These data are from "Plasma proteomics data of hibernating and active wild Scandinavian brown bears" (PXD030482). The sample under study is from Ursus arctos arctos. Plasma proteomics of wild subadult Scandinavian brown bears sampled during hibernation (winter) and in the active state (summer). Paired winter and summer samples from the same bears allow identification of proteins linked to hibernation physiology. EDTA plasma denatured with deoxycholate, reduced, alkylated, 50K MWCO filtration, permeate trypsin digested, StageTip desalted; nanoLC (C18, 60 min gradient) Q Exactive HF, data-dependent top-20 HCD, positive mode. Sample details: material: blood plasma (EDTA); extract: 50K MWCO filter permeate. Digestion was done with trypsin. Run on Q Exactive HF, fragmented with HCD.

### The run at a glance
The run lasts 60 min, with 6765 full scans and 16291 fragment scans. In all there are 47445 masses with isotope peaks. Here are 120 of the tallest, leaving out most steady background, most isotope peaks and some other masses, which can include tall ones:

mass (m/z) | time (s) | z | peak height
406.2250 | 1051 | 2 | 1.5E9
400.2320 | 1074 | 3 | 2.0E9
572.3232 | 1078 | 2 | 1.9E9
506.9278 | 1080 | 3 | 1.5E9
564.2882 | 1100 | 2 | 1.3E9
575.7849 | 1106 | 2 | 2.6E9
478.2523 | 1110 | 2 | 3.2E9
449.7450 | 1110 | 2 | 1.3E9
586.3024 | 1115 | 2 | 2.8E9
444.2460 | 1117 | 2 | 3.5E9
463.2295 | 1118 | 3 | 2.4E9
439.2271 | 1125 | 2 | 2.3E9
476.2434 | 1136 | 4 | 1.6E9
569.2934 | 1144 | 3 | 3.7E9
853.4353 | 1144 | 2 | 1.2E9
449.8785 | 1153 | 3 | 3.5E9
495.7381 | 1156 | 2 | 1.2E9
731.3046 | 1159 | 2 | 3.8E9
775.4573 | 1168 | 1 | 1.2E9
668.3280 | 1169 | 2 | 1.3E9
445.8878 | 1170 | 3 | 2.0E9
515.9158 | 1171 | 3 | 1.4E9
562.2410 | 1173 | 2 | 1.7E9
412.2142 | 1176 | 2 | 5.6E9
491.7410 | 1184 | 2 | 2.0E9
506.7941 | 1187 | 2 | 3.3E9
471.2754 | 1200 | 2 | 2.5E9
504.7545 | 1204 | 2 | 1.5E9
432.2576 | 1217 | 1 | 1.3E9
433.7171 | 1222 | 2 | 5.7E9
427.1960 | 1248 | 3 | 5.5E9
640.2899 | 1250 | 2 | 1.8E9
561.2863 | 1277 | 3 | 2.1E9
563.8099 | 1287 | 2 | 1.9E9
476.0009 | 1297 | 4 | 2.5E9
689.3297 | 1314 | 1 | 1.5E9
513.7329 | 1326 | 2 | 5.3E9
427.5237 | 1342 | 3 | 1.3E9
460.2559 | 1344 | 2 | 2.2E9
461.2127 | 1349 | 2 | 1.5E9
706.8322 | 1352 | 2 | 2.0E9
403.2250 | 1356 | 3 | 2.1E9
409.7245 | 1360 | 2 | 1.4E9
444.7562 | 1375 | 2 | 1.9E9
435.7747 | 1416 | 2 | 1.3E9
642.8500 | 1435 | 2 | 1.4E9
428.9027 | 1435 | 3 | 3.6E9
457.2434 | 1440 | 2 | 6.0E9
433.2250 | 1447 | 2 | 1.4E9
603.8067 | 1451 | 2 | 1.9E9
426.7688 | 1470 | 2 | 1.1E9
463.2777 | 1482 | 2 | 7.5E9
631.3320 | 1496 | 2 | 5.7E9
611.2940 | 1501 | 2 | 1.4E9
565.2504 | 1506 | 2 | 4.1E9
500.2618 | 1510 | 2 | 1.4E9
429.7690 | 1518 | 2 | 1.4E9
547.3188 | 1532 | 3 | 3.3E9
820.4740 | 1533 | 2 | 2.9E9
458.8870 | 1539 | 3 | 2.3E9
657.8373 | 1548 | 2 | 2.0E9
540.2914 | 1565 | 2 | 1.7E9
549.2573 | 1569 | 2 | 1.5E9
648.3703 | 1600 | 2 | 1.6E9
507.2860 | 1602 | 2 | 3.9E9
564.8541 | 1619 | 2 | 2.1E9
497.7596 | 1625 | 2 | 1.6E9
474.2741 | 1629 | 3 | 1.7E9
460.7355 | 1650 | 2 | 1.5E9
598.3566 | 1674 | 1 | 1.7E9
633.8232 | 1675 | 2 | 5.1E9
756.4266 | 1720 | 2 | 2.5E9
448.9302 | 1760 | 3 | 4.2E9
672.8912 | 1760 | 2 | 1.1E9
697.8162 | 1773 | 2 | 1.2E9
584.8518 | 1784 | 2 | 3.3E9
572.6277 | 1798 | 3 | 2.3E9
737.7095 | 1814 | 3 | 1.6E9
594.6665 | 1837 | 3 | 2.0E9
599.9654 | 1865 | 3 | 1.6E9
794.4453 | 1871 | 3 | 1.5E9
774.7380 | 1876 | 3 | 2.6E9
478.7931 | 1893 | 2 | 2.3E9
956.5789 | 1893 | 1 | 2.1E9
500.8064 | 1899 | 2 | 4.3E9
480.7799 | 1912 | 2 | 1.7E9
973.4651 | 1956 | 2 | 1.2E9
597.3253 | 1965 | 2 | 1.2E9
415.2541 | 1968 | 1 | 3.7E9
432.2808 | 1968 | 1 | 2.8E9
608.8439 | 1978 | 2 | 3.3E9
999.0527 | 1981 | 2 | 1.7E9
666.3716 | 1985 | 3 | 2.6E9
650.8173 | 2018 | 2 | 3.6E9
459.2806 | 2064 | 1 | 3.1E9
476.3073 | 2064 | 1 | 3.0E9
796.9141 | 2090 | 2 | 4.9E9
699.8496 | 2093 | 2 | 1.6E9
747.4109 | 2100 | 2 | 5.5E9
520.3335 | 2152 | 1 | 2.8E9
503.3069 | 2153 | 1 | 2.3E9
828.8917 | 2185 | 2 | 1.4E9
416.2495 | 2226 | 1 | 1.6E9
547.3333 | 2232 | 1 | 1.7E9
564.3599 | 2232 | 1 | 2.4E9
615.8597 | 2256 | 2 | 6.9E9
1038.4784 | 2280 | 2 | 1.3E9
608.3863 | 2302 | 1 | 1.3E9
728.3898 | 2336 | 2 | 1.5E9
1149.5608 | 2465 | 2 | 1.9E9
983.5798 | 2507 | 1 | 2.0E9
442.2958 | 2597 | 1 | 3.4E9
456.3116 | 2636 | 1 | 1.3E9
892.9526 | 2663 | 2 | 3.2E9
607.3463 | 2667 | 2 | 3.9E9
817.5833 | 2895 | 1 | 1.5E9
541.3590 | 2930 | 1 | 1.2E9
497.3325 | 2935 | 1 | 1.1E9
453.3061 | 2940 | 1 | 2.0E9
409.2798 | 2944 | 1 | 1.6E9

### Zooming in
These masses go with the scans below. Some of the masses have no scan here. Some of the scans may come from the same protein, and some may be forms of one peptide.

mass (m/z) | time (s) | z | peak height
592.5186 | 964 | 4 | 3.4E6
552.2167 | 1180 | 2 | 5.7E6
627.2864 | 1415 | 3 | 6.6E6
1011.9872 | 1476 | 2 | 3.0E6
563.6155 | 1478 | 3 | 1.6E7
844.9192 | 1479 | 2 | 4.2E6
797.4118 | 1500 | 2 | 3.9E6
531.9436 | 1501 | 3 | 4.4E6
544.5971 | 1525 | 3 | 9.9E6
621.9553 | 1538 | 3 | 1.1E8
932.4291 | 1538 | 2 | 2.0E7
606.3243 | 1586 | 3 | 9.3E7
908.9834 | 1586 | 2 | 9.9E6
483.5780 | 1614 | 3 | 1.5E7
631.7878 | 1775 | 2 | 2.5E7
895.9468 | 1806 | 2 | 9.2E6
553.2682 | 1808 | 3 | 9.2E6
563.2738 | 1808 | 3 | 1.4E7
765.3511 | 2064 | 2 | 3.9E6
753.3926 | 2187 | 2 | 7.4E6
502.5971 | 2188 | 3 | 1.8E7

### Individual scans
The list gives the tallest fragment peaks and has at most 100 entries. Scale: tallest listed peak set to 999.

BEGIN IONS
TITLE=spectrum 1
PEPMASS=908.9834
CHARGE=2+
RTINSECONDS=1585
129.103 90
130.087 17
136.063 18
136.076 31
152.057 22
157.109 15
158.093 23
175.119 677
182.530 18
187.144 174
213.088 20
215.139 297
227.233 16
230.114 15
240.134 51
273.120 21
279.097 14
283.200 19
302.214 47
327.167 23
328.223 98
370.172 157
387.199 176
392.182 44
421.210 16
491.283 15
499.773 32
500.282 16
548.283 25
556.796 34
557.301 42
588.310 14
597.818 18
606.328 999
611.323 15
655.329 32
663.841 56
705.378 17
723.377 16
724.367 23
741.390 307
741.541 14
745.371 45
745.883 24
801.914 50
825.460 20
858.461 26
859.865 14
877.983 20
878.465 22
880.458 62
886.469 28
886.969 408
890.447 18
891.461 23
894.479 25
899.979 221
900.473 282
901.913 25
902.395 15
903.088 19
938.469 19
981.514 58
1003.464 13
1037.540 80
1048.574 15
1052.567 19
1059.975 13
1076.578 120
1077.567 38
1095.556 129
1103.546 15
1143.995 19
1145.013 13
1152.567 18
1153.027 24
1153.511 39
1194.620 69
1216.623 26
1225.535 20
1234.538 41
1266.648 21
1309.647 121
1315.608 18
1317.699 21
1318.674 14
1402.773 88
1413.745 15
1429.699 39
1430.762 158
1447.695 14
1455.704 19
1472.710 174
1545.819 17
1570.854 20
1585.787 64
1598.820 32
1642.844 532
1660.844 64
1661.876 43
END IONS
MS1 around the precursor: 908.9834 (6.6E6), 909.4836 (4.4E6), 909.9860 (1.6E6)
Best candidate: TLIYDVNTRPSGIPDR
Posterior probability: 0.99
Fragment assignments: y1 +R at 175.119, y3 +PD at 387.199, y4 +I at 500.282, y5 +G at 557.301, y7 +PS at 741.390, y9++ +TR at 499.773, y10++ +N at 556.796, y11++ +V at 606.328, y12++ +D at 663.841, y13++ +Y at 745.371, y14++ +I at 801.914, y15++ +L at 858.461, b2 +TL at 215.139, b3 +I at 328.223, b4 +Y at 491.283, b6 +DV at 705.378, b9 +NTR at 1076.578, b13 at 1430.762, b15 +PD at 1642.844, y1-H2O at 157.109, y1-NH3 at 158.093, y2-NH3 at 273.120, y3-NH3 at 370.172, y7-H2O at 723.377, y7-NH3 at 724.367, y8-NH3 at 880.458, y9-NH3 at 981.514, y10-NH3 at 1095.556, y10-NH3++ at 548.283, y11-NH3 at 1194.620, y11-NH3++ at 597.818, y12-NH3 at 1309.647, y12-NH3++ at 655.329, y13-NH3 at 1472.710, y14-NH3 at 1585.787, b5-H2O at 588.310, b13-NH3 at 1413.745, a2 at 187.144, a9 at 1048.574, a13 at 1402.773, parent-H2O++ at 899.979, parent-NH3++ at 900.473, int. PD at 213.088, int. YD at 279.097, int. IYD at 392.182, immonium Y at 136.076

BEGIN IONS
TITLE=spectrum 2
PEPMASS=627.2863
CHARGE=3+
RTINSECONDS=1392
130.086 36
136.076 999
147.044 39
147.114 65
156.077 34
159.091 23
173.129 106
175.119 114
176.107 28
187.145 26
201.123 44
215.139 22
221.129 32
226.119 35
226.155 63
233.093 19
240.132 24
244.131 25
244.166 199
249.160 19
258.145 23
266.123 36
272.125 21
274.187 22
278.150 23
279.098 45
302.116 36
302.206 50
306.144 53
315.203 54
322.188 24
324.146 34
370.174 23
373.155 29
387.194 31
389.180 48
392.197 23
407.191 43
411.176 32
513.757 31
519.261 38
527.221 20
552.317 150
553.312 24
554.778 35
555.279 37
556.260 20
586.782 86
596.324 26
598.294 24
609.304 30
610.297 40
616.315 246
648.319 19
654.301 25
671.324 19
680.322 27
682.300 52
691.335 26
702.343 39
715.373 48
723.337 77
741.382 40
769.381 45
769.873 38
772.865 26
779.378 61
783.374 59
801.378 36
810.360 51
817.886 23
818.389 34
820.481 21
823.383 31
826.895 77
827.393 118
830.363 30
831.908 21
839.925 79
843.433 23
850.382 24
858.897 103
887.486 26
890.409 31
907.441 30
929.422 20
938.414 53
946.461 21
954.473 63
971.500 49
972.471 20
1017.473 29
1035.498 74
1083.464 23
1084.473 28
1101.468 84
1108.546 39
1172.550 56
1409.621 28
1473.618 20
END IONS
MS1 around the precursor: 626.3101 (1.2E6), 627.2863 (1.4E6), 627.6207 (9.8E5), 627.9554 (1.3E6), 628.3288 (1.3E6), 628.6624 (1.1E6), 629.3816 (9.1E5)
Best candidate: YN[Deamidated]GVSWHQQYPGM[Oxidation]APK
Posterior probability: 0.75
Also possible: YN[Deamidated]GVSWHQQYP[Oxidation]GMAPK (0.20)
These differ only in where the modification sits.
Fragment assignments, assuming the first: y1 +K at 147.114, y2 +P at 244.166, y3 +A at 315.203, y5 +GM[Oxidation] at 519.261, y6 +P at 616.315, y7 +Y at 779.378, y8 +Q at 907.441, y9 +Q at 1035.498, y10 +H at 1172.550, y10++ at 586.782, y12++ +SW at 723.337, y13++ +V at 772.865, y14++ +G at 801.378, y15++ +N[Deamidated] at 858.897, b2 +YN[Deamidated] at 279.098, b9 at 1101.468, y1-NH3 at 130.086, y2-H2O at 226.155, y6-CH4SO at 552.317, y8-CH4SO at 843.433, y8-NH3 at 890.409, y9-CH4SO at 971.500, y10-CH4SO++ at 554.778, y12-CH4SO++ at 691.335, y14-CH4SO++ at 769.381, y15-CH4SO++ at 826.895, y15-NH3++ at 850.382, b9-H2O at 1083.464, int. GVS-H2O at 226.119, int. GVS at 244.131, int. HQ at 266.123, int. N[Deamidated]GV at 272.125, int. PGM[Oxidation] at 302.116, int. WH at 324.146, int. PGM[Oxidation]A at 373.155, int. QYP at 389.180, int. SWH at 411.176, immonium Y at 136.076, immonium W at 159.091, y10-CH4SO++ isotope at 555.279, y15-CH4SO++ isotope at 827.393, b9-H2O isotope at 1084.473

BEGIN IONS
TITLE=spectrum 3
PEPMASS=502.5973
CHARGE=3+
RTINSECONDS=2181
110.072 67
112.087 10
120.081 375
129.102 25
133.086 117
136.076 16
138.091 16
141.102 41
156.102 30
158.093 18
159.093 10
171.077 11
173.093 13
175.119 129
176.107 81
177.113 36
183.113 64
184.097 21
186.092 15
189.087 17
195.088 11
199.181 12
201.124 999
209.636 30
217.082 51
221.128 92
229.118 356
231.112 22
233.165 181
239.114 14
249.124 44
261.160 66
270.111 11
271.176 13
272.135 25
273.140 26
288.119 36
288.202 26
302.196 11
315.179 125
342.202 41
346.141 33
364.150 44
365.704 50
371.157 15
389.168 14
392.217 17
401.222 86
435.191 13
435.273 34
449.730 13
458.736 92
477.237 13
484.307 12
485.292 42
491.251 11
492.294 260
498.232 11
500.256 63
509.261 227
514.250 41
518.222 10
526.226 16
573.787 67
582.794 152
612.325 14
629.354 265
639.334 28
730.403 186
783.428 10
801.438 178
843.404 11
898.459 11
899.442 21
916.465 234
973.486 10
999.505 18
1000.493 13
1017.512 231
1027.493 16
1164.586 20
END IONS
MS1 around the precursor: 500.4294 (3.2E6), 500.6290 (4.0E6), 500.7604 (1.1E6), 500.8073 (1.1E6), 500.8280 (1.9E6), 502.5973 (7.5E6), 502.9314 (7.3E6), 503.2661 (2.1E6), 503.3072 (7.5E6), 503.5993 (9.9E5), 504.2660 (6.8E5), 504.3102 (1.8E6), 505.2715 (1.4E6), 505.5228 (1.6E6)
Best candidate: DLLFTDATHGFLR
Posterior probability: 0.99
Fragment assignments: y1 +R at 175.119, y2 +L at 288.202, y3 +F at 435.273, y4 +G at 492.294, y5 +H at 629.354, y5++ at 315.179, y6 +T at 730.403, y6++ at 365.704, y7 +A at 801.438, y7++ at 401.222, y8 +D at 916.465, y8++ at 458.736, y9 +T at 1017.512, y9++ at 509.261, y10 +F at 1164.586, y10++ at 582.794, y11++ +L at 639.334, b2 +DL at 229.118, b3 +L at 342.202, y1-NH3 at 158.093, y2-NH3 at 271.176, y5-NH3 at 612.325, y7-H2O at 783.428, y7-H2O++ at 392.217, y8-H2O at 898.459, y8-NH3 at 899.442, y8-H2O++ at 449.730, y9-H2O at 999.505, y9-NH3 at 1000.493, y9-H2O++ at 500.256, y10-H2O++ at 573.787, a2 at 201.124, int. AT at 173.093, int. TD-CO at 189.087, int. HG at 195.088, int. TD at 217.082, int. FT-CO at 221.128, int. FT-H2O at 231.112, int. LF-CO at 233.165, int. TH at 239.114, int. FT at 249.124, int. LF at 261.160, int. TDA-H2O at 270.111, int. TDA at 288.119, int. FTD-H2O at 346.141, int. FTD at 364.150, int. TDAT at 389.168, int. FTDA at 435.191, int. LFTD at 477.237, immonium H at 110.072, immonium R-NH3 at 112.087, immonium F at 120.081

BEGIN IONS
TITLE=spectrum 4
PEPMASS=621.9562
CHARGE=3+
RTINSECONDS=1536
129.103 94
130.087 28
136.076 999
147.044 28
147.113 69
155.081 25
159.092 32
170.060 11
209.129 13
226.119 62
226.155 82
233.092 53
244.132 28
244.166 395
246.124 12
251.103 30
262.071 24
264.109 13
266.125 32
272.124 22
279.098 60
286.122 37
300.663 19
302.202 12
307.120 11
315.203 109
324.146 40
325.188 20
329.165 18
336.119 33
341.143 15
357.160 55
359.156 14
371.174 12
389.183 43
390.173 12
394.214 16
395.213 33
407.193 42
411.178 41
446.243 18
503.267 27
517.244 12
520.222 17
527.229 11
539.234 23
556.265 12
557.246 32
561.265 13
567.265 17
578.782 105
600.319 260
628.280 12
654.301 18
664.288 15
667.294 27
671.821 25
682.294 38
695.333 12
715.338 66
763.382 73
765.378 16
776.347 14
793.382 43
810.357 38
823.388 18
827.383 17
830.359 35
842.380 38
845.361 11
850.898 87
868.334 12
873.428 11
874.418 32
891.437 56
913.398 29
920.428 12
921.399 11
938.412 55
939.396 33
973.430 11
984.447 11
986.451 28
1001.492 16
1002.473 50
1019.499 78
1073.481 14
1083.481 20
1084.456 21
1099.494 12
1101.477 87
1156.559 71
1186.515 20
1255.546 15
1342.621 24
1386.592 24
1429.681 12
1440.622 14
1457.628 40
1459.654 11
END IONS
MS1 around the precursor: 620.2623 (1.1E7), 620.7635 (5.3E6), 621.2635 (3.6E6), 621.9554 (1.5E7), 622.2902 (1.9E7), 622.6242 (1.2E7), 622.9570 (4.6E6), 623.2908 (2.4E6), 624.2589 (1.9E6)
Best candidate: YN[Deamidated]GVSWHQQYPGMAPK
Posterior probability: 0.99
Fragment assignments: y1 +K at 147.113, y2 +P at 244.166, y3 +A at 315.203, y4 +M at 446.243, y5 +G at 503.267, y6 +P at 600.319, y6++ at 300.663, y7 +Y at 763.382, y8 +Q at 891.437, y9 +Q at 1019.499, y10 +H at 1156.559, y10++ at 578.782, y11++ +W at 671.821, y12 +S at 1429.681, y12++ at 715.338, y14++ +GV at 793.382, y15++ +N[Deamidated] at 850.898, b2 +YN[Deamidated] at 279.098, b3 +G at 336.119, b7 at 845.361, b9 +QQ at 1101.477, y1-H2O at 129.103, y1-NH3 at 130.087, y2-H2O at 226.155, y8-NH3 at 874.418, y9-NH3 at 1002.473, y15-NH3++ at 842.380, b2-NH3 at 262.071, b9-NH3 at 1084.456, a2 at 251.103, a9 at 1073.481, int. PG at 155.081, int. GVS-H2O at 226.119, int. GVS at 244.132, int. HQ at 266.125, int. N[Deamidated]GV at 272.124, int. PGM at 286.122, int. WH at 324.146, int. PGMA at 357.160, int. N[Deamidated]GVS at 359.156, int. QYP at 389.183, int. SWH at 411.178, int. QQYP at 517.244, int. SWHQ at 539.234, int. HQQY at 557.246, immonium Y at 136.076, immonium W at 159.092

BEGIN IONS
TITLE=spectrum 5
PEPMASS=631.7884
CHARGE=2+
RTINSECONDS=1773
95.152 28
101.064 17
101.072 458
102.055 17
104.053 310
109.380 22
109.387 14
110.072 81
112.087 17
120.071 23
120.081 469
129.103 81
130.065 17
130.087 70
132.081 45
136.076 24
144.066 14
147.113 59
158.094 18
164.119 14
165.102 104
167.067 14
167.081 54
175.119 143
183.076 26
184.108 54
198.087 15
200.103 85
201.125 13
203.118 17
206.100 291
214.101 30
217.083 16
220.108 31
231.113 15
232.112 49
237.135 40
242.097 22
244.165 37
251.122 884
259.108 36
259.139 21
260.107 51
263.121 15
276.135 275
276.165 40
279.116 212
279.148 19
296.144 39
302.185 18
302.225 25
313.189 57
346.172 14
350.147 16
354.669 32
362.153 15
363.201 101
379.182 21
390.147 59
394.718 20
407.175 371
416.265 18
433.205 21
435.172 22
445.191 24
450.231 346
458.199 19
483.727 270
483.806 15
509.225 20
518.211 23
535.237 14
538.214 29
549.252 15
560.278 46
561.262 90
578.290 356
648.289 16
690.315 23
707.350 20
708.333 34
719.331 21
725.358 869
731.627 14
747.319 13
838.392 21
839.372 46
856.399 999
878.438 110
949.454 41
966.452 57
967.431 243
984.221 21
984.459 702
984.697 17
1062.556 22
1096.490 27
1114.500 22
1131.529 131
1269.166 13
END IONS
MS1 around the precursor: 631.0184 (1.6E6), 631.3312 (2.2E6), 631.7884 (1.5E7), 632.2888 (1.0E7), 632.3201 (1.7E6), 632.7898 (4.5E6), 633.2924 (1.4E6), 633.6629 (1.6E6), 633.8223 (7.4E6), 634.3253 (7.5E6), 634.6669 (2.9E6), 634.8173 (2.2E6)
Best candidate: MFQMFQSSTR
Posterior probability: 0.99
Fragment assignments: y1 +R at 175.119, y2 +T at 276.165, y3 +S at 363.201, y4 +S at 450.231, y5 +Q at 578.290, y6 +F at 725.358, y7 +M at 856.399, y8 +Q at 984.459, y9 +F at 1131.529, b2 +MF at 279.116, b3 +Q at 407.175, b4 +M at 538.214, y1-NH3 at 158.094, y2-NH3 at 259.139, y3-NH3 at 346.172, y4-NH3 at 433.205, y5-H2O at 560.278, y5-NH3 at 561.262, y6-H2O at 707.350, y6-NH3 at 708.333, y6-NH3++ at 354.669, y7-H2O at 838.392, y7-NH3 at 839.372, y8-H2O at 966.452, y8-NH3 at 967.431, y8-H2O++ at 483.727, y9-NH3 at 1114.500, b3-NH3 at 390.147, a2 at 251.122, a3 at 379.182, int. QM-CO at 232.112, int. QM at 260.107, int. FQ at 276.135, int. QMFQ at 535.237, immonium Q at 101.072, immonium M at 104.053, immonium R-NH3 at 112.087, immonium F at 120.081

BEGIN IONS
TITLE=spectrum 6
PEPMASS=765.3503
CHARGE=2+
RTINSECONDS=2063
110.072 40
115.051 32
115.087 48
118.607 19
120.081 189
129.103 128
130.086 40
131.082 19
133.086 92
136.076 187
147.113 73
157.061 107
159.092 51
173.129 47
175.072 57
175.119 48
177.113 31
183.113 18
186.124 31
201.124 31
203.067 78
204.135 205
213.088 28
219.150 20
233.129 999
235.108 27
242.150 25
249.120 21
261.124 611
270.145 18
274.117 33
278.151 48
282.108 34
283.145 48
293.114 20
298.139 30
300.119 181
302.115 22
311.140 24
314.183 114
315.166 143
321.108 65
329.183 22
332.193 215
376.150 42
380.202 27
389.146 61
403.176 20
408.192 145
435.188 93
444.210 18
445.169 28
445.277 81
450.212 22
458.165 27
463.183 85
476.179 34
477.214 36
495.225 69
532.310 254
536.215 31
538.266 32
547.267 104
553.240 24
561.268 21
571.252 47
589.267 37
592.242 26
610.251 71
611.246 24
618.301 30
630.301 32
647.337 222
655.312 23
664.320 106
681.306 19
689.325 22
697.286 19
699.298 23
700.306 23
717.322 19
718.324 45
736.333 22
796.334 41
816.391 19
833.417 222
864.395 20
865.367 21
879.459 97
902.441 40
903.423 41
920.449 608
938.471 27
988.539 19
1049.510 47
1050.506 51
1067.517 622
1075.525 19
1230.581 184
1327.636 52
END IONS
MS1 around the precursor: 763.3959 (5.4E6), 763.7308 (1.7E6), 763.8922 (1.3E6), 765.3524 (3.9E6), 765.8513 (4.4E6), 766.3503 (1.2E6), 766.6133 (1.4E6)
Best candidate: SDPYFSWDSLQGK
Posterior probability: 0.99
Fragment assignments: y1 +K at 147.113, y2 +G at 204.135, y3 +Q at 332.193, y4 +L at 445.277, y5 +S at 532.310, y6 +D at 647.337, y7 +W at 833.417, y8 +S at 920.449, y9 +F at 1067.517, y10 +Y at 1230.581, y11 +P at 1327.636, y11++ at 664.320, b2 +SD at 203.067, b3 +P at 300.119, b4 +Y at 463.183, b5 +F at 610.251, b6 +S at 697.286, y1-H2O at 129.103, y1-NH3 at 130.086, y2-H2O at 186.124, y3-H2O at 314.183, y3-NH3 at 315.166, y7-NH3 at 816.391, y8-H2O at 902.441, y8-NH3 at 903.423, y9-H2O at 1049.510, y11-H2O++ at 655.312, b3-H2O at 282.108, b4-H2O at 445.169, b5-H2O at 592.242, a2 at 175.072, a4 at 435.188, int. SL-CO at 173.129, int. SL-H2O at 183.113, int. SL at 201.124, int. DP at 213.088, int. PY-CO at 233.129, int. FS at 235.108, int. LQ at 242.150, int. PY at 261.124, int. SW at 274.117, int. YF-CO at 283.145, int. WD at 302.115, int. YF at 311.140, int. SLQ at 329.183, int. DPY at 376.150, int. SWD at 389.146, int. PYF at 408.192, int. DSLQ at 444.210, int. SWDS at 476.179, int. PYFS at 495.225, int. FSWD at 536.215, int. PYFSW at 681.306, int. PYFSWD at 796.334, immonium F at 120.081, immonium Y at 136.076, immonium W at 159.092, y9-H2O isotope at 1050.506

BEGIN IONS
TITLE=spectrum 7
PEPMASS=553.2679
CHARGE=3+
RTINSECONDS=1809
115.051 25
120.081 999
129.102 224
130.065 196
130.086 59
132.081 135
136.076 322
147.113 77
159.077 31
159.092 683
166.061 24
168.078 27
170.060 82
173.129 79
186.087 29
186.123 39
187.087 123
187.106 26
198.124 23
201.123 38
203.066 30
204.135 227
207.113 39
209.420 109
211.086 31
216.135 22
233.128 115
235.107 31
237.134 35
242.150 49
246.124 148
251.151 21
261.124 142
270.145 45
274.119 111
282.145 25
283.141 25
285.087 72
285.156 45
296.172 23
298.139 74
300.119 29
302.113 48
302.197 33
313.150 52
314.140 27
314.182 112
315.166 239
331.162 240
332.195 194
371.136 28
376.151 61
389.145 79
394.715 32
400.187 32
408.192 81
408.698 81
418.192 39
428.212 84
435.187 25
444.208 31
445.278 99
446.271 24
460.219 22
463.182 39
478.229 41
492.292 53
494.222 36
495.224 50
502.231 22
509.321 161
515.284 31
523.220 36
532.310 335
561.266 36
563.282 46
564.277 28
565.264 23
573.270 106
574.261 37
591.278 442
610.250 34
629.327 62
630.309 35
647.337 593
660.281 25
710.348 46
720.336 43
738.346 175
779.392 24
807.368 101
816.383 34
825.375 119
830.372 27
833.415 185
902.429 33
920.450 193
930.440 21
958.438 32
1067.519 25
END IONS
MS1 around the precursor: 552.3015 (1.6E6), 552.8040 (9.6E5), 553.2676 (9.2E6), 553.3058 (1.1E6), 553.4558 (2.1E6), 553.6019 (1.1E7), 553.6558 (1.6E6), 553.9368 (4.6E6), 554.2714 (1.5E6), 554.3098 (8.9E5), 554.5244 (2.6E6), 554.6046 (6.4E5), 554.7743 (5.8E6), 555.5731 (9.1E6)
Compared with scan 6, this peptide measures about 128.10 Da heavier. Recurring here: that scan's y2, y3, y4, y5, y6, y7, y8 and y9. Moved by the same mass: scan 6's b2 to 331.162 (b3 here), b3 to 428.212 (b4 here), b4 to 591.278 (b5 here), b5 to 738.346 (b6 here), b6 to 825.375 (b7 here).
Best candidate: KSDPYFSWDSLQGK
Posterior probability: 0.99
Fragment assignments: y1 +K at 147.113, y2 +G at 204.135, y3 +Q at 332.195, y4 +L at 445.278, y5 +S at 532.310, y6 +D at 647.337, y7 +W at 833.415, y8 +S at 920.450, y9 +F at 1067.519, b2 +KS at 216.135, b3 +D at 331.162, b4 +P at 428.212, b5 +Y at 591.278, b6 +F at 738.346, b7 +S at 825.375, y1-H2O at 129.102, y1-NH3 at 130.086, y2-H2O at 186.123, y2-NH3 at 187.106, y3-H2O at 314.182, y3-NH3 at 315.166, y5-NH3 at 515.284, y6-H2O at 629.327, y6-NH3 at 630.309, y7-NH3 at 816.383, y7-NH3++ at 408.698, b2-H2O at 198.124, b3-H2O at 313.150, b5-H2O at 573.270, b6-H2O at 720.336, b7-H2O at 807.368, a5 at 563.282, a6 at 710.348, int. SL-CO at 173.129, int. QG at 186.087, int. SL at 201.123, int. SD at 203.066, int. FS-CO at 207.113, int. PY-CO at 233.128, int. FS at 235.107, int. LQ at 242.150, int. SW-CO at 246.124, int. PY at 261.124, int. SW at 274.119, int. SDP at 300.119, int. WD at 302.113, int. SWD-H2O at 371.136, int. DPY at 376.151, int. SWD at 389.145, int. PYF at 408.192, int. DSLQ at 444.208, int. SDPY at 463.182, int. PYFS at 495.224, int. WDSL at 502.231, int. DPYF at 523.220, immonium F at 120.081, immonium Y at 136.076, immonium W at 159.092

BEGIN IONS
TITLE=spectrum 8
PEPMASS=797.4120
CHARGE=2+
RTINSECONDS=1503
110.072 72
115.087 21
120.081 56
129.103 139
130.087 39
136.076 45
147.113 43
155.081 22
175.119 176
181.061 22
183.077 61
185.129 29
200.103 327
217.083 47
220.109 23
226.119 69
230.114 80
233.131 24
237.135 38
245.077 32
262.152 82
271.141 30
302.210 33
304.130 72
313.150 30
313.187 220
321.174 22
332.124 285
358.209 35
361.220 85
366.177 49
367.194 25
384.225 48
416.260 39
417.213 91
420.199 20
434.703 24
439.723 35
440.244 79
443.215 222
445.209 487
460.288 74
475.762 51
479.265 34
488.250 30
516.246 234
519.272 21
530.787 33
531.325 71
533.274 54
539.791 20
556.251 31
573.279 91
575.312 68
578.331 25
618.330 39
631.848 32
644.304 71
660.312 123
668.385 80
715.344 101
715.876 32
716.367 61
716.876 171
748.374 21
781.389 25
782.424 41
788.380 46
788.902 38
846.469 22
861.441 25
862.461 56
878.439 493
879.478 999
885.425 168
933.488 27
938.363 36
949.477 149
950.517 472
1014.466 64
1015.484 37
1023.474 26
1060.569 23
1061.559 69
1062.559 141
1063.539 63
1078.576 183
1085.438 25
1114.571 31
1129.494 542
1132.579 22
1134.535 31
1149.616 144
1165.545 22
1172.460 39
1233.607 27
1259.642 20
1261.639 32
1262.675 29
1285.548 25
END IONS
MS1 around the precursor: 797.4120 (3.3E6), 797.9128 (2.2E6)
Best candidate: C[Carbamidomethyl]HLAMVPNHAVVSR picked at isotope +3
Posterior probability: 0.99
Fragment assignments: y1 +R at 175.119, y2 +S at 262.152, y3 +V at 361.220, y4 +V at 460.288, y5 +A at 531.325, y6 +H at 668.385, y7 +N at 782.424, y8 +P at 879.478, y8++ at 440.244, y8-NH3 at 862.461, int. PNHA at 420.199, int. PNHAV at 519.272, immonium H at 110.072

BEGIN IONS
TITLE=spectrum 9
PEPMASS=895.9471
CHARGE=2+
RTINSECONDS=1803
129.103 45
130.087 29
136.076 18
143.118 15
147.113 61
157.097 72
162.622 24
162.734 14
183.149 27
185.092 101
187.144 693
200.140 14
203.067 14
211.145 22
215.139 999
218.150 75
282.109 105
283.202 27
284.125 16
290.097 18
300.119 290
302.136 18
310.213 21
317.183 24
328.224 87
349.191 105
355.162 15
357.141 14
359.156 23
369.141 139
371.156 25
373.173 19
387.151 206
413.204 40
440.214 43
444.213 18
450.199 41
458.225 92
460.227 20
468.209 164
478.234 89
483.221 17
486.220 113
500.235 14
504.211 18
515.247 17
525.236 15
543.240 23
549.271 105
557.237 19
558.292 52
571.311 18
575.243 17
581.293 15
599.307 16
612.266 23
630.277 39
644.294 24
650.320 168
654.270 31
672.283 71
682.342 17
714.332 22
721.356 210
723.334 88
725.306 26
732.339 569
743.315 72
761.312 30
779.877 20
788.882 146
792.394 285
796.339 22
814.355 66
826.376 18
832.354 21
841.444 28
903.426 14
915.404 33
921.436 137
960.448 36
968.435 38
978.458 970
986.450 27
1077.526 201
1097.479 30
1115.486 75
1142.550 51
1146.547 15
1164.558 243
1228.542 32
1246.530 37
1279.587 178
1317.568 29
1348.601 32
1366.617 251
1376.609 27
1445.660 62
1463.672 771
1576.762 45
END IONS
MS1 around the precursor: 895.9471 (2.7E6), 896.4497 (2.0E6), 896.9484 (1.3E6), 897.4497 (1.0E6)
Best candidate: TLLPSDSVGEAATAEMAK
Posterior probability: 0.99
Fragment assignments: y1 +K at 147.113, y2 +A at 218.150, y3 +M at 349.191, y4 +E at 478.234, y5 +A at 549.271, y6 +T at 650.320, y7 +A at 721.356, y8 +A at 792.394, y9 +E at 921.436, y10 +G at 978.458, y11 +V at 1077.526, y12 +S at 1164.558, y13 +D at 1279.587, y14 +S at 1366.617, y15 +P at 1463.672, y15++ at 732.339, y16 +L at 1576.762, y16++ at 788.882, b2 +TL at 215.139, b3 +L at 328.224, y1-H2O at 129.103, y1-NH3 at 130.087, y2-H2O at 200.140, y4-H2O at 460.227, y9-H2O at 903.426, y10-H2O at 960.448, y12-H2O at 1146.547, y14-H2O at 1348.601, y15-H2O at 1445.660, y15-H2O++ at 723.334, y16-H2O++ at 779.877, b3-H2O at 310.213, a2 at 187.144, int. VG at 157.097, int. LP-CO at 183.149, int. PS at 185.092, int. SD at 203.067, int. LP at 211.145, int. PSD-H2O at 282.109, int. DSV-H2O at 284.125, int. SDS at 290.097, int. PSD at 300.119, int. DSV at 302.136, int. DSVG at 359.156, int. SVGE at 373.173, int. PSDS at 387.151, int. LPSD at 413.204, int. PSDSV at 486.220, int. PSDSVG at 543.240

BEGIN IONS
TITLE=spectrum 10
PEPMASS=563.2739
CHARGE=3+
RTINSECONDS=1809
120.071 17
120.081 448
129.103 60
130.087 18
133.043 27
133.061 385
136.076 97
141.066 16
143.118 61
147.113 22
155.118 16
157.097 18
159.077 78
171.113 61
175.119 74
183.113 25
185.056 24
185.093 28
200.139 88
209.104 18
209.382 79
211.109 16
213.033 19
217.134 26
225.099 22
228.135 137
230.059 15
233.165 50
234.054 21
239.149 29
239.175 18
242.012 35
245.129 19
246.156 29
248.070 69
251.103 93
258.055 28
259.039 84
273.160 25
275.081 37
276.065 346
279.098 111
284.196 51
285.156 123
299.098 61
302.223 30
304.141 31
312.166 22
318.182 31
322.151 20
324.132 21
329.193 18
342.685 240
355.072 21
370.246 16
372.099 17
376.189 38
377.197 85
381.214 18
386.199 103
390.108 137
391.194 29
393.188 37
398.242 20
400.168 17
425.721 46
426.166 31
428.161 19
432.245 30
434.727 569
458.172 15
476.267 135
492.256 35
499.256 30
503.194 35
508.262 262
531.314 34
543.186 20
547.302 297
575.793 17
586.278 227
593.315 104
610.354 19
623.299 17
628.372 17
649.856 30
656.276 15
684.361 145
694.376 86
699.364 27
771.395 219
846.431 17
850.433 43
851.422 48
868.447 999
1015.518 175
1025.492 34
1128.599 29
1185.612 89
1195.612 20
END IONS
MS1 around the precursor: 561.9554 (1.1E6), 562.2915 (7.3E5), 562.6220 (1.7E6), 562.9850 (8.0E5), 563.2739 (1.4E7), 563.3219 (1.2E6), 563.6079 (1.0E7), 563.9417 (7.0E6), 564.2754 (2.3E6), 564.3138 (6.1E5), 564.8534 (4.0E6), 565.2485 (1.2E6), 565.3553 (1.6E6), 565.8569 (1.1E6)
Best candidate: DC[Carbamidomethyl]NLGLFPSHAVMAR
Posterior probability: 0.99
Fragment assignments: y1 +R at 175.119, y2 +A at 246.156, y3 +M at 377.197, y4 +V at 476.267, y5 +A at 547.302, y6 +H at 684.361, y6++ at 342.685, y7 +S at 771.395, y7++ at 386.199, y8 +P at 868.447, y8++ at 434.727, y9 +F at 1015.518, y9++ at 508.262, y10 +L at 1128.599, y11 +G at 1185.612, y11++ at 593.315, y12++ +L at 649.856, b2 +DC[Carbamidomethyl] at 276.065, b3 +N at 390.108, b4 +L at 503.194, y8-H2O at 850.433, y8-NH3 at 851.422, y8-H2O++ at 425.721, y9-H2O++ at 499.256, b2-H2O at 258.055, b3-H2O at 372.099, b5-NH3 at 543.186, b6-NH3 at 656.276, a2 at 248.070, int. LG-CO at 143.118, int. PS-CO at 157.097, int. LG at 171.113, int. PS at 185.093, int. NL-CO at 200.139, int. HA at 209.104, int. FP-CO at 217.134, int. SH at 225.099, int. NL at 228.135, int. FP at 245.129, int. C[Carbamidomethyl]N at 275.081, int. LGL at 284.196, int. NLG at 285.156, int. PSH-H2O at 304.141, int. GLF at 318.182, int. PSH at 322.151, int. PSHA at 393.188, int. NLGL at 398.242, int. PSHAV at 492.256, int. PSHAVM at 623.299, immonium F at 120.081, immonium C(cam) at 133.043
Likely also present: DYFIPC[Carbamidomethyl]PGR [z=2] - b2 at 279.098, y3 at 329.193, b3 at 426.166, y5 at 586.278, y6 at 699.364, y7 at 846.431

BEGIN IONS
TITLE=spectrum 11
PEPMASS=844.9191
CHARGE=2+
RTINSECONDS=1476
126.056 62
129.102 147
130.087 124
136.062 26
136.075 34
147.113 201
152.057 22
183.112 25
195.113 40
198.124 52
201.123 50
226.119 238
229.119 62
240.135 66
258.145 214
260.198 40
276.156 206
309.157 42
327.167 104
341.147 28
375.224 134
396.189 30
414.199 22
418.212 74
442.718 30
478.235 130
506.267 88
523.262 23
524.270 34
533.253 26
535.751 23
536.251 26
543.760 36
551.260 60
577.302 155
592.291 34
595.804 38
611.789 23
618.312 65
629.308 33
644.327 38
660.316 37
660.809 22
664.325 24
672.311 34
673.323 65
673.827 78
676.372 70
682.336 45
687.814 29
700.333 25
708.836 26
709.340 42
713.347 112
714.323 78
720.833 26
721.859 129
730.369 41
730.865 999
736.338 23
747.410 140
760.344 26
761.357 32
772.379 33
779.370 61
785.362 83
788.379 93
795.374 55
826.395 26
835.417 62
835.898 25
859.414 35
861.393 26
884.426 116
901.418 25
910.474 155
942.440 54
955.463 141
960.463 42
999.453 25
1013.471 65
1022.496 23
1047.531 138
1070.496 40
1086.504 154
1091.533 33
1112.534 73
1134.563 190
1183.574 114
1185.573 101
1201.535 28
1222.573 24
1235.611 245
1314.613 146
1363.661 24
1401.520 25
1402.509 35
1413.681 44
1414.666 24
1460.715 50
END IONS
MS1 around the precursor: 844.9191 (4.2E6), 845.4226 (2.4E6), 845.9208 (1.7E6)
Best candidate: IDPQTSHYAVAMVEK
Posterior probability: 0.99
Fragment assignments: y1 +K at 147.113, y2 +E at 276.156, y3 +V at 375.224, y4 +M at 506.267, y5 +A at 577.302, y6 +V at 676.372, y7 +A at 747.410, y8 +Y at 910.474, y9 +H at 1047.531, y9++ at 524.270, y10 +S at 1134.563, y11 +T at 1235.611, y11++ at 618.312, y12 +Q at 1363.661, y12++ at 682.336, y13 +P at 1460.715, y13++ at 730.865, y14++ +D at 788.379, b2 +ID at 229.119, b7 at 779.370, b8 +Y at 942.440, b9 +A at 1013.471, b10 +V at 1112.534, b11 +A at 1183.574, b11++ at 592.291, b12 +M at 1314.613, b13 +V at 1413.681, y1-H2O at 129.102, y1-NH3 at 130.087, y2-H2O at 258.145, y12-NH3++ at 673.827, y13-H2O++ at 721.859, b7-H2O at 761.357, a2 at 201.123, int. PQ-CO at 198.124, int. PQ at 226.119, int. PQT-H2O at 309.157, int. PQT at 327.167, int. DPQ at 341.147, int. PQTS at 414.199, int. PQTSH at 551.260, int. PQTSHY at 714.323, immonium Y at 136.075

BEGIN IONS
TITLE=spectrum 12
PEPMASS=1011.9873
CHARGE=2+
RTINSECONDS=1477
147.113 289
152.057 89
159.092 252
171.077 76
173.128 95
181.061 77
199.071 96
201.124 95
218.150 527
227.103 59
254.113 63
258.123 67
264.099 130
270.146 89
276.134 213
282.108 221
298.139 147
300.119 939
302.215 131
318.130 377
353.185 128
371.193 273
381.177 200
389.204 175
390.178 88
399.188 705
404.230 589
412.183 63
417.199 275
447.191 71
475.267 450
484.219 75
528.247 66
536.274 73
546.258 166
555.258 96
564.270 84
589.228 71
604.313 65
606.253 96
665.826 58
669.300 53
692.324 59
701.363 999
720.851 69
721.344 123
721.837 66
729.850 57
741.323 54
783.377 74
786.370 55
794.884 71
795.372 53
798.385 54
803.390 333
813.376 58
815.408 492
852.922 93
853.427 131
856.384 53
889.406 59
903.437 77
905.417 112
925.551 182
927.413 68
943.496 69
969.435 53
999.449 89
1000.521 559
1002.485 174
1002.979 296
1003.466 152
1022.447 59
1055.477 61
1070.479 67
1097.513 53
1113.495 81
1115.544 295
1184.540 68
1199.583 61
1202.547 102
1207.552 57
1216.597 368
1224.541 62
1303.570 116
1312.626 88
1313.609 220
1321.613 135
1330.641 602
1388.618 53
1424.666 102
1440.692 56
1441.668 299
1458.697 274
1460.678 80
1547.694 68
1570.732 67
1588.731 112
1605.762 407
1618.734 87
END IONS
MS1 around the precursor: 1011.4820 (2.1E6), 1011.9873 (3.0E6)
Best candidate: ESTVFQNTDGKNPEAWAK picked at isotope +1
Posterior probability: 0.99
Fragment assignments: y1 +K at 147.113, y2 +A at 218.150, y3 +W at 404.230, y4 +A at 475.267, y5 +E at 604.313, y6 +P at 701.363, y7 +N at 815.408, y8 +K at 943.496, y9 +G at 1000.521, y10 +D at 1115.544, y11 +T at 1216.597, y12 +N at 1330.641, y12++ at 665.826, y13 +Q at 1458.697, y13++ at 729.850, y14 +F at 1605.762, y14++ at 803.390, y15++ +V at 852.922, y16++ +T at 903.437, b3 +EST at 318.130, b4 +V at 417.199, b5 +F at 564.270, b6 +Q at 692.324, b9 +NTD at 1022.447, b11 +GK at 1207.552, b12 +N at 1321.613, b14 +PE at 1547.694, b15 +A at 1618.734, y2-NH3 at 201.124, y7-NH3 at 798.385, y11-NH3 at 1199.583, y12-H2O at 1312.626, y12-NH3 at 1313.609, y13-H2O at 1440.692, y13-NH3 at 1441.668, y13-H2O++ at 720.851, y13-NH3++ at 721.344, y14-NH3 at 1588.731, y14-NH3++ at 794.884, b2-H2O at 199.071, b3-H2O at 300.119, b4-H2O at 399.188, b5-H2O at 546.258, b8-H2O at 889.406, a4 at 389.204, a5 at 536.274, parent-H2O++ at 1002.485, parent-NH3++ at 1002.979, int. PE at 227.103, int. AW at 258.123, int. FQ at 276.134, int. PEA at 298.139, int. FQN at 390.178, int. NPEA at 412.183, int. PEAW at 484.219, int. PEAWA at 555.258, immonium W at 159.092, y15++ isotope at 853.427

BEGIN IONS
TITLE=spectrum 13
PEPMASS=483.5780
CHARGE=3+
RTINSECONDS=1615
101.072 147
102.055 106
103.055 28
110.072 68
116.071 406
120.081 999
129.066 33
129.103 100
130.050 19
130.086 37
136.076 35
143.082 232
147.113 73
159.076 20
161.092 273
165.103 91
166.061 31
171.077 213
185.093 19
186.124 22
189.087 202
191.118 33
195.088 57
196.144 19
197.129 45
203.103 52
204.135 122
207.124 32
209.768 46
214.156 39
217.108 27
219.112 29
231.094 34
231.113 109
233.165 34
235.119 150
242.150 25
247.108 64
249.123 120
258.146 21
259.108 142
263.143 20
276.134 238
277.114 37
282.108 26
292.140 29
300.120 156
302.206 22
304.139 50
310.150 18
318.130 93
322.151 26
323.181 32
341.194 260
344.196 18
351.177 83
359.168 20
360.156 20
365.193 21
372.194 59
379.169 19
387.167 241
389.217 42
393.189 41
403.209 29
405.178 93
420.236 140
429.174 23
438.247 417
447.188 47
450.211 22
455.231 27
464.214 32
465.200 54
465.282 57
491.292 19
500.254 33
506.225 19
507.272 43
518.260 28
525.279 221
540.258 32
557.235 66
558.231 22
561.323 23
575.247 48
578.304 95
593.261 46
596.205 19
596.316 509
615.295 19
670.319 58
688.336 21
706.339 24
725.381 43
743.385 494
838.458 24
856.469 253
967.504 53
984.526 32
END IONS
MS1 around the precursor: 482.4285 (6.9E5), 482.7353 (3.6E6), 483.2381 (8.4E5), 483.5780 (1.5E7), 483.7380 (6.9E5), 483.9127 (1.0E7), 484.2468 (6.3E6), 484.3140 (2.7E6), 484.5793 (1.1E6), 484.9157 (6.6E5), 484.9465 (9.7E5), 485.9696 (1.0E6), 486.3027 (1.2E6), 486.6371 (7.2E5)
Best candidate: STEFQLFASPHGK
Posterior probability: 0.99
Fragment assignments: y1 +K at 147.113, y2 +G at 204.135, y3 +H at 341.194, y4 +P at 438.247, y5 +S at 525.279, y5++ at 263.143, y6 +A at 596.316, y7 +F at 743.385, y7++ at 372.194, y8 +L at 856.469, y9 +Q at 984.526, b2 +ST at 189.087, b3 +E at 318.130, b4 +F at 465.200, b5 +Q at 593.261, b6 +L at 706.339, y1-H2O at 129.103, y1-NH3 at 130.086, y2-H2O at 186.124, y3-H2O at 323.181, y4-H2O at 420.236, y5-H2O at 507.272, y6-H2O at 578.304, y7-H2O at 725.381, y8-H2O at 838.458, y9-NH3 at 967.504, b2-H2O at 171.077, b3-H2O at 300.120, b4-H2O at 447.188, b5-H2O at 575.247, b6-H2O at 688.336, a2 at 161.092, int. AS at 159.076, int. SP at 185.093, int. FA-CO at 191.118, int. HG at 195.088, int. PH-CO at 207.124, int. QL-CO at 214.156, int. FA at 219.112, int. PH at 235.119, int. QL at 242.150, int. FQ at 276.134, int. PHG at 292.140, int. SPH-H2O at 304.139, int. SPH at 322.151, int. EFQ-H2O at 387.167, int. FQL at 389.217, int. ASPH at 393.189, int. EFQ at 405.178, int. TEFQ at 506.225, int. EFQL at 518.260, immonium Q at 101.072, immonium E at 102.055, immonium H at 110.072, immonium F at 120.081

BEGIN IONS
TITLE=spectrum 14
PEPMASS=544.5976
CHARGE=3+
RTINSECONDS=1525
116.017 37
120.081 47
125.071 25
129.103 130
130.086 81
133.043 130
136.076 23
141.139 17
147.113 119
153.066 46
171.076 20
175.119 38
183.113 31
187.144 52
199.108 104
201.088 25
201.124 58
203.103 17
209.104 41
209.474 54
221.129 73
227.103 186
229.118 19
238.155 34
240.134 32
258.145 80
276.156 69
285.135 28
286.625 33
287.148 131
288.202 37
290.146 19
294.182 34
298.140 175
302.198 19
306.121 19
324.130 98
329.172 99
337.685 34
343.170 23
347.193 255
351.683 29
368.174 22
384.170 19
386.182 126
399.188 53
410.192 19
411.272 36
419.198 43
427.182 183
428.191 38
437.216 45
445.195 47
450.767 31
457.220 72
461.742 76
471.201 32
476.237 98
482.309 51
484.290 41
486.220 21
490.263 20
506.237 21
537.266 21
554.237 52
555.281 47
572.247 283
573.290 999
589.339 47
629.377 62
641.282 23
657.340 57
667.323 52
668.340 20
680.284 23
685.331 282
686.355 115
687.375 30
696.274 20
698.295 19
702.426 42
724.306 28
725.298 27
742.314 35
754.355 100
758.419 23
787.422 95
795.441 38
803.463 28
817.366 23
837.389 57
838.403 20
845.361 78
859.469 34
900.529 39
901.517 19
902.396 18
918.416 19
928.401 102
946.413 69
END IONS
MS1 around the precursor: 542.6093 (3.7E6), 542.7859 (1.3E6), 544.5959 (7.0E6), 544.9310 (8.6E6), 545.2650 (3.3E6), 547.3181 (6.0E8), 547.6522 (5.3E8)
Best candidate: no confident match

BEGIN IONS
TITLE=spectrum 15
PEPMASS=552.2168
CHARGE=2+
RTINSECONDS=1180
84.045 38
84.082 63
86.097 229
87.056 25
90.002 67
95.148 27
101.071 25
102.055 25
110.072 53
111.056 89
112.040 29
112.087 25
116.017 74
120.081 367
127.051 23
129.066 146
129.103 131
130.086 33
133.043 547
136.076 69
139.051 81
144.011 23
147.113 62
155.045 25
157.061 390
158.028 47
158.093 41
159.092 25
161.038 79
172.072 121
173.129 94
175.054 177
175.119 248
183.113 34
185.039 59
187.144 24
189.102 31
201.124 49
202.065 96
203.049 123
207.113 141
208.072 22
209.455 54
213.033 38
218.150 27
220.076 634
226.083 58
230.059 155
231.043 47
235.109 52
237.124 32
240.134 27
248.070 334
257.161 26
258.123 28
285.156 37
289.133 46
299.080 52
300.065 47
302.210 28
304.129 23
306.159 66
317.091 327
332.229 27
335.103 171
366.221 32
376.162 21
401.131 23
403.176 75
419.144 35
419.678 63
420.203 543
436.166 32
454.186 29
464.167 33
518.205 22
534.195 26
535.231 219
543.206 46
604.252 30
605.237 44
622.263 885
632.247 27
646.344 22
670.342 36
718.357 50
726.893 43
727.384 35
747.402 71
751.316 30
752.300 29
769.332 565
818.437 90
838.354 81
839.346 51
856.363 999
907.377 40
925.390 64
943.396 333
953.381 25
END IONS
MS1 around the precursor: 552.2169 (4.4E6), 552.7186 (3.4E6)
Best candidate: C[Carbamidomethyl]SSFSDNMR
Posterior probability: 0.99
Fragment assignments: y1 +R at 175.119, y2 +M at 306.159, y3 +N at 420.203, y4 +D at 535.231, y5 +S at 622.263, y6 +F at 769.332, y7 +S at 856.363, y8 +S at 943.396, b2 +C[Carbamidomethyl]S at 248.070, b3 +S at 335.103, y1-NH3 at 158.093, y2-NH3 at 289.133, y3-NH3 at 403.176, y4-NH3 at 518.205, y5-H2O at 604.252, y5-NH3 at 605.237, y6-H2O at 751.316, y6-NH3 at 752.300, y6-H2O++ at 376.162, y7-H2O at 838.354, y7-H2O++ at 419.678, y8-H2O at 925.390, b2-H2O at 230.059, b3-H2O at 317.091, a1 at 133.043, a2 at 220.076, parent-H2O++ at 543.206, int. SF-CO at 207.113, int. SF at 235.109, immonium N at 87.056, immonium R-NH3 at 112.087, immonium F at 120.081

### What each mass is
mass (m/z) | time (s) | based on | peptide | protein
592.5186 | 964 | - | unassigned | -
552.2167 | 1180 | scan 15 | C[Carbamidomethyl]SSFSDNMR | Inhibitor of carbonic anhydrase isoform X1 (A0A384DI55)
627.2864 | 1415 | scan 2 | YN[Deamidated]GVSWHQQYPGM[Oxidation]APK (site uncertain) | a variant or close relative of Ig-like domain-containing protein (A0A452U3X5)
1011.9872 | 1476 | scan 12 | ESTVFQNTDGKNPEAWAK picked at isotope +1 | Inhibitor of carbonic anhydrase isoform X1 (A0A384DI55)
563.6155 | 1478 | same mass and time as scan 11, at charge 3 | IDPQTSHYAVAMVEK | Inhibitor of carbonic anhydrase isoform X1 (A0A384DI55)
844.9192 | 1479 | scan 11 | IDPQTSHYAVAMVEK | Inhibitor of carbonic anhydrase isoform X1 (A0A384DI55)
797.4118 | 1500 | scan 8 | C[Carbamidomethyl]HLAMVPNHAVVSR picked at isotope +3 | Inhibitor of carbonic anhydrase isoform X1 (A0A384DI55)
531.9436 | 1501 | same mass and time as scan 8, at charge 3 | C[Carbamidomethyl]HLAMVPNHAVVSR picked at isotope +3 | Inhibitor of carbonic anhydrase isoform X1 (A0A384DI55)
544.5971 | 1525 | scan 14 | unassigned | -
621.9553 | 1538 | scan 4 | YN[Deamidated]GVSWHQQYPGMAPK | a variant or close relative of Ig-like domain-containing protein (A0A452U3X5)
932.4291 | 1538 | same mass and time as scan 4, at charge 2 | YN[Deamidated]GVSWHQQYPGMAPK | a variant or close relative of Ig-like domain-containing protein (A0A452U3X5)
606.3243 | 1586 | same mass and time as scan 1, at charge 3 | TLIYDVNTRPSGIPDR | Ig-like domain-containing protein (A0A452U3X5)
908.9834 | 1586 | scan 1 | TLIYDVNTRPSGIPDR | Ig-like domain-containing protein (A0A452U3X5)
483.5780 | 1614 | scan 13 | STEFQLFASPHGK | Inhibitor of carbonic anhydrase isoform X1 (A0A384DI55)
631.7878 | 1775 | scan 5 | MFQMFQSSTR | Inhibitor of carbonic anhydrase isoform X1 (A0A384DI55)
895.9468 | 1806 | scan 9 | TLLPSDSVGEAATAEMAK | Inhibitor of carbonic anhydrase isoform X1 (A0A384DI55)
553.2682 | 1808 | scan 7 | KSDPYFSWDSLQGK | Inhibitor of carbonic anhydrase isoform X1 (A0A384DI55)
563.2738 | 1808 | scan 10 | DC[Carbamidomethyl]NLGLFPSHAVMAR | Inhibitor of carbonic anhydrase isoform X1 (A0A384DI55)
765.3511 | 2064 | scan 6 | SDPYFSWDSLQGK | Inhibitor of carbonic anhydrase isoform X1 (A0A384DI55)
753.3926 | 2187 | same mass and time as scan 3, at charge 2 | DLLFTDATHGFLR | Inhibitor of carbonic anhydrase isoform X1 (A0A384DI55)
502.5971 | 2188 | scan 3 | DLLFTDATHGFLR | Inhibitor of carbonic anhydrase isoform X1 (A0A384DI55)

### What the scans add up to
- Scans 1, 2 and 4: 2 peptides of Ig-like domain-containing protein (A0A452U3X5, Ursus maritimus) or of its close relatives.
- Scans 3, 5, 6, 7, 8, 9, 10, 11, 12, 13 and 15: 11 peptides of Inhibitor of carbonic anhydrase isoform X1 (LOC103678998, A0A384DI55, Ursus maritimus). These scans cover residues 38-46, 108-122, 153-170, 263-277, 302-327, 453-466, 556-573, 598-611 and 638-647 of its 699 residues.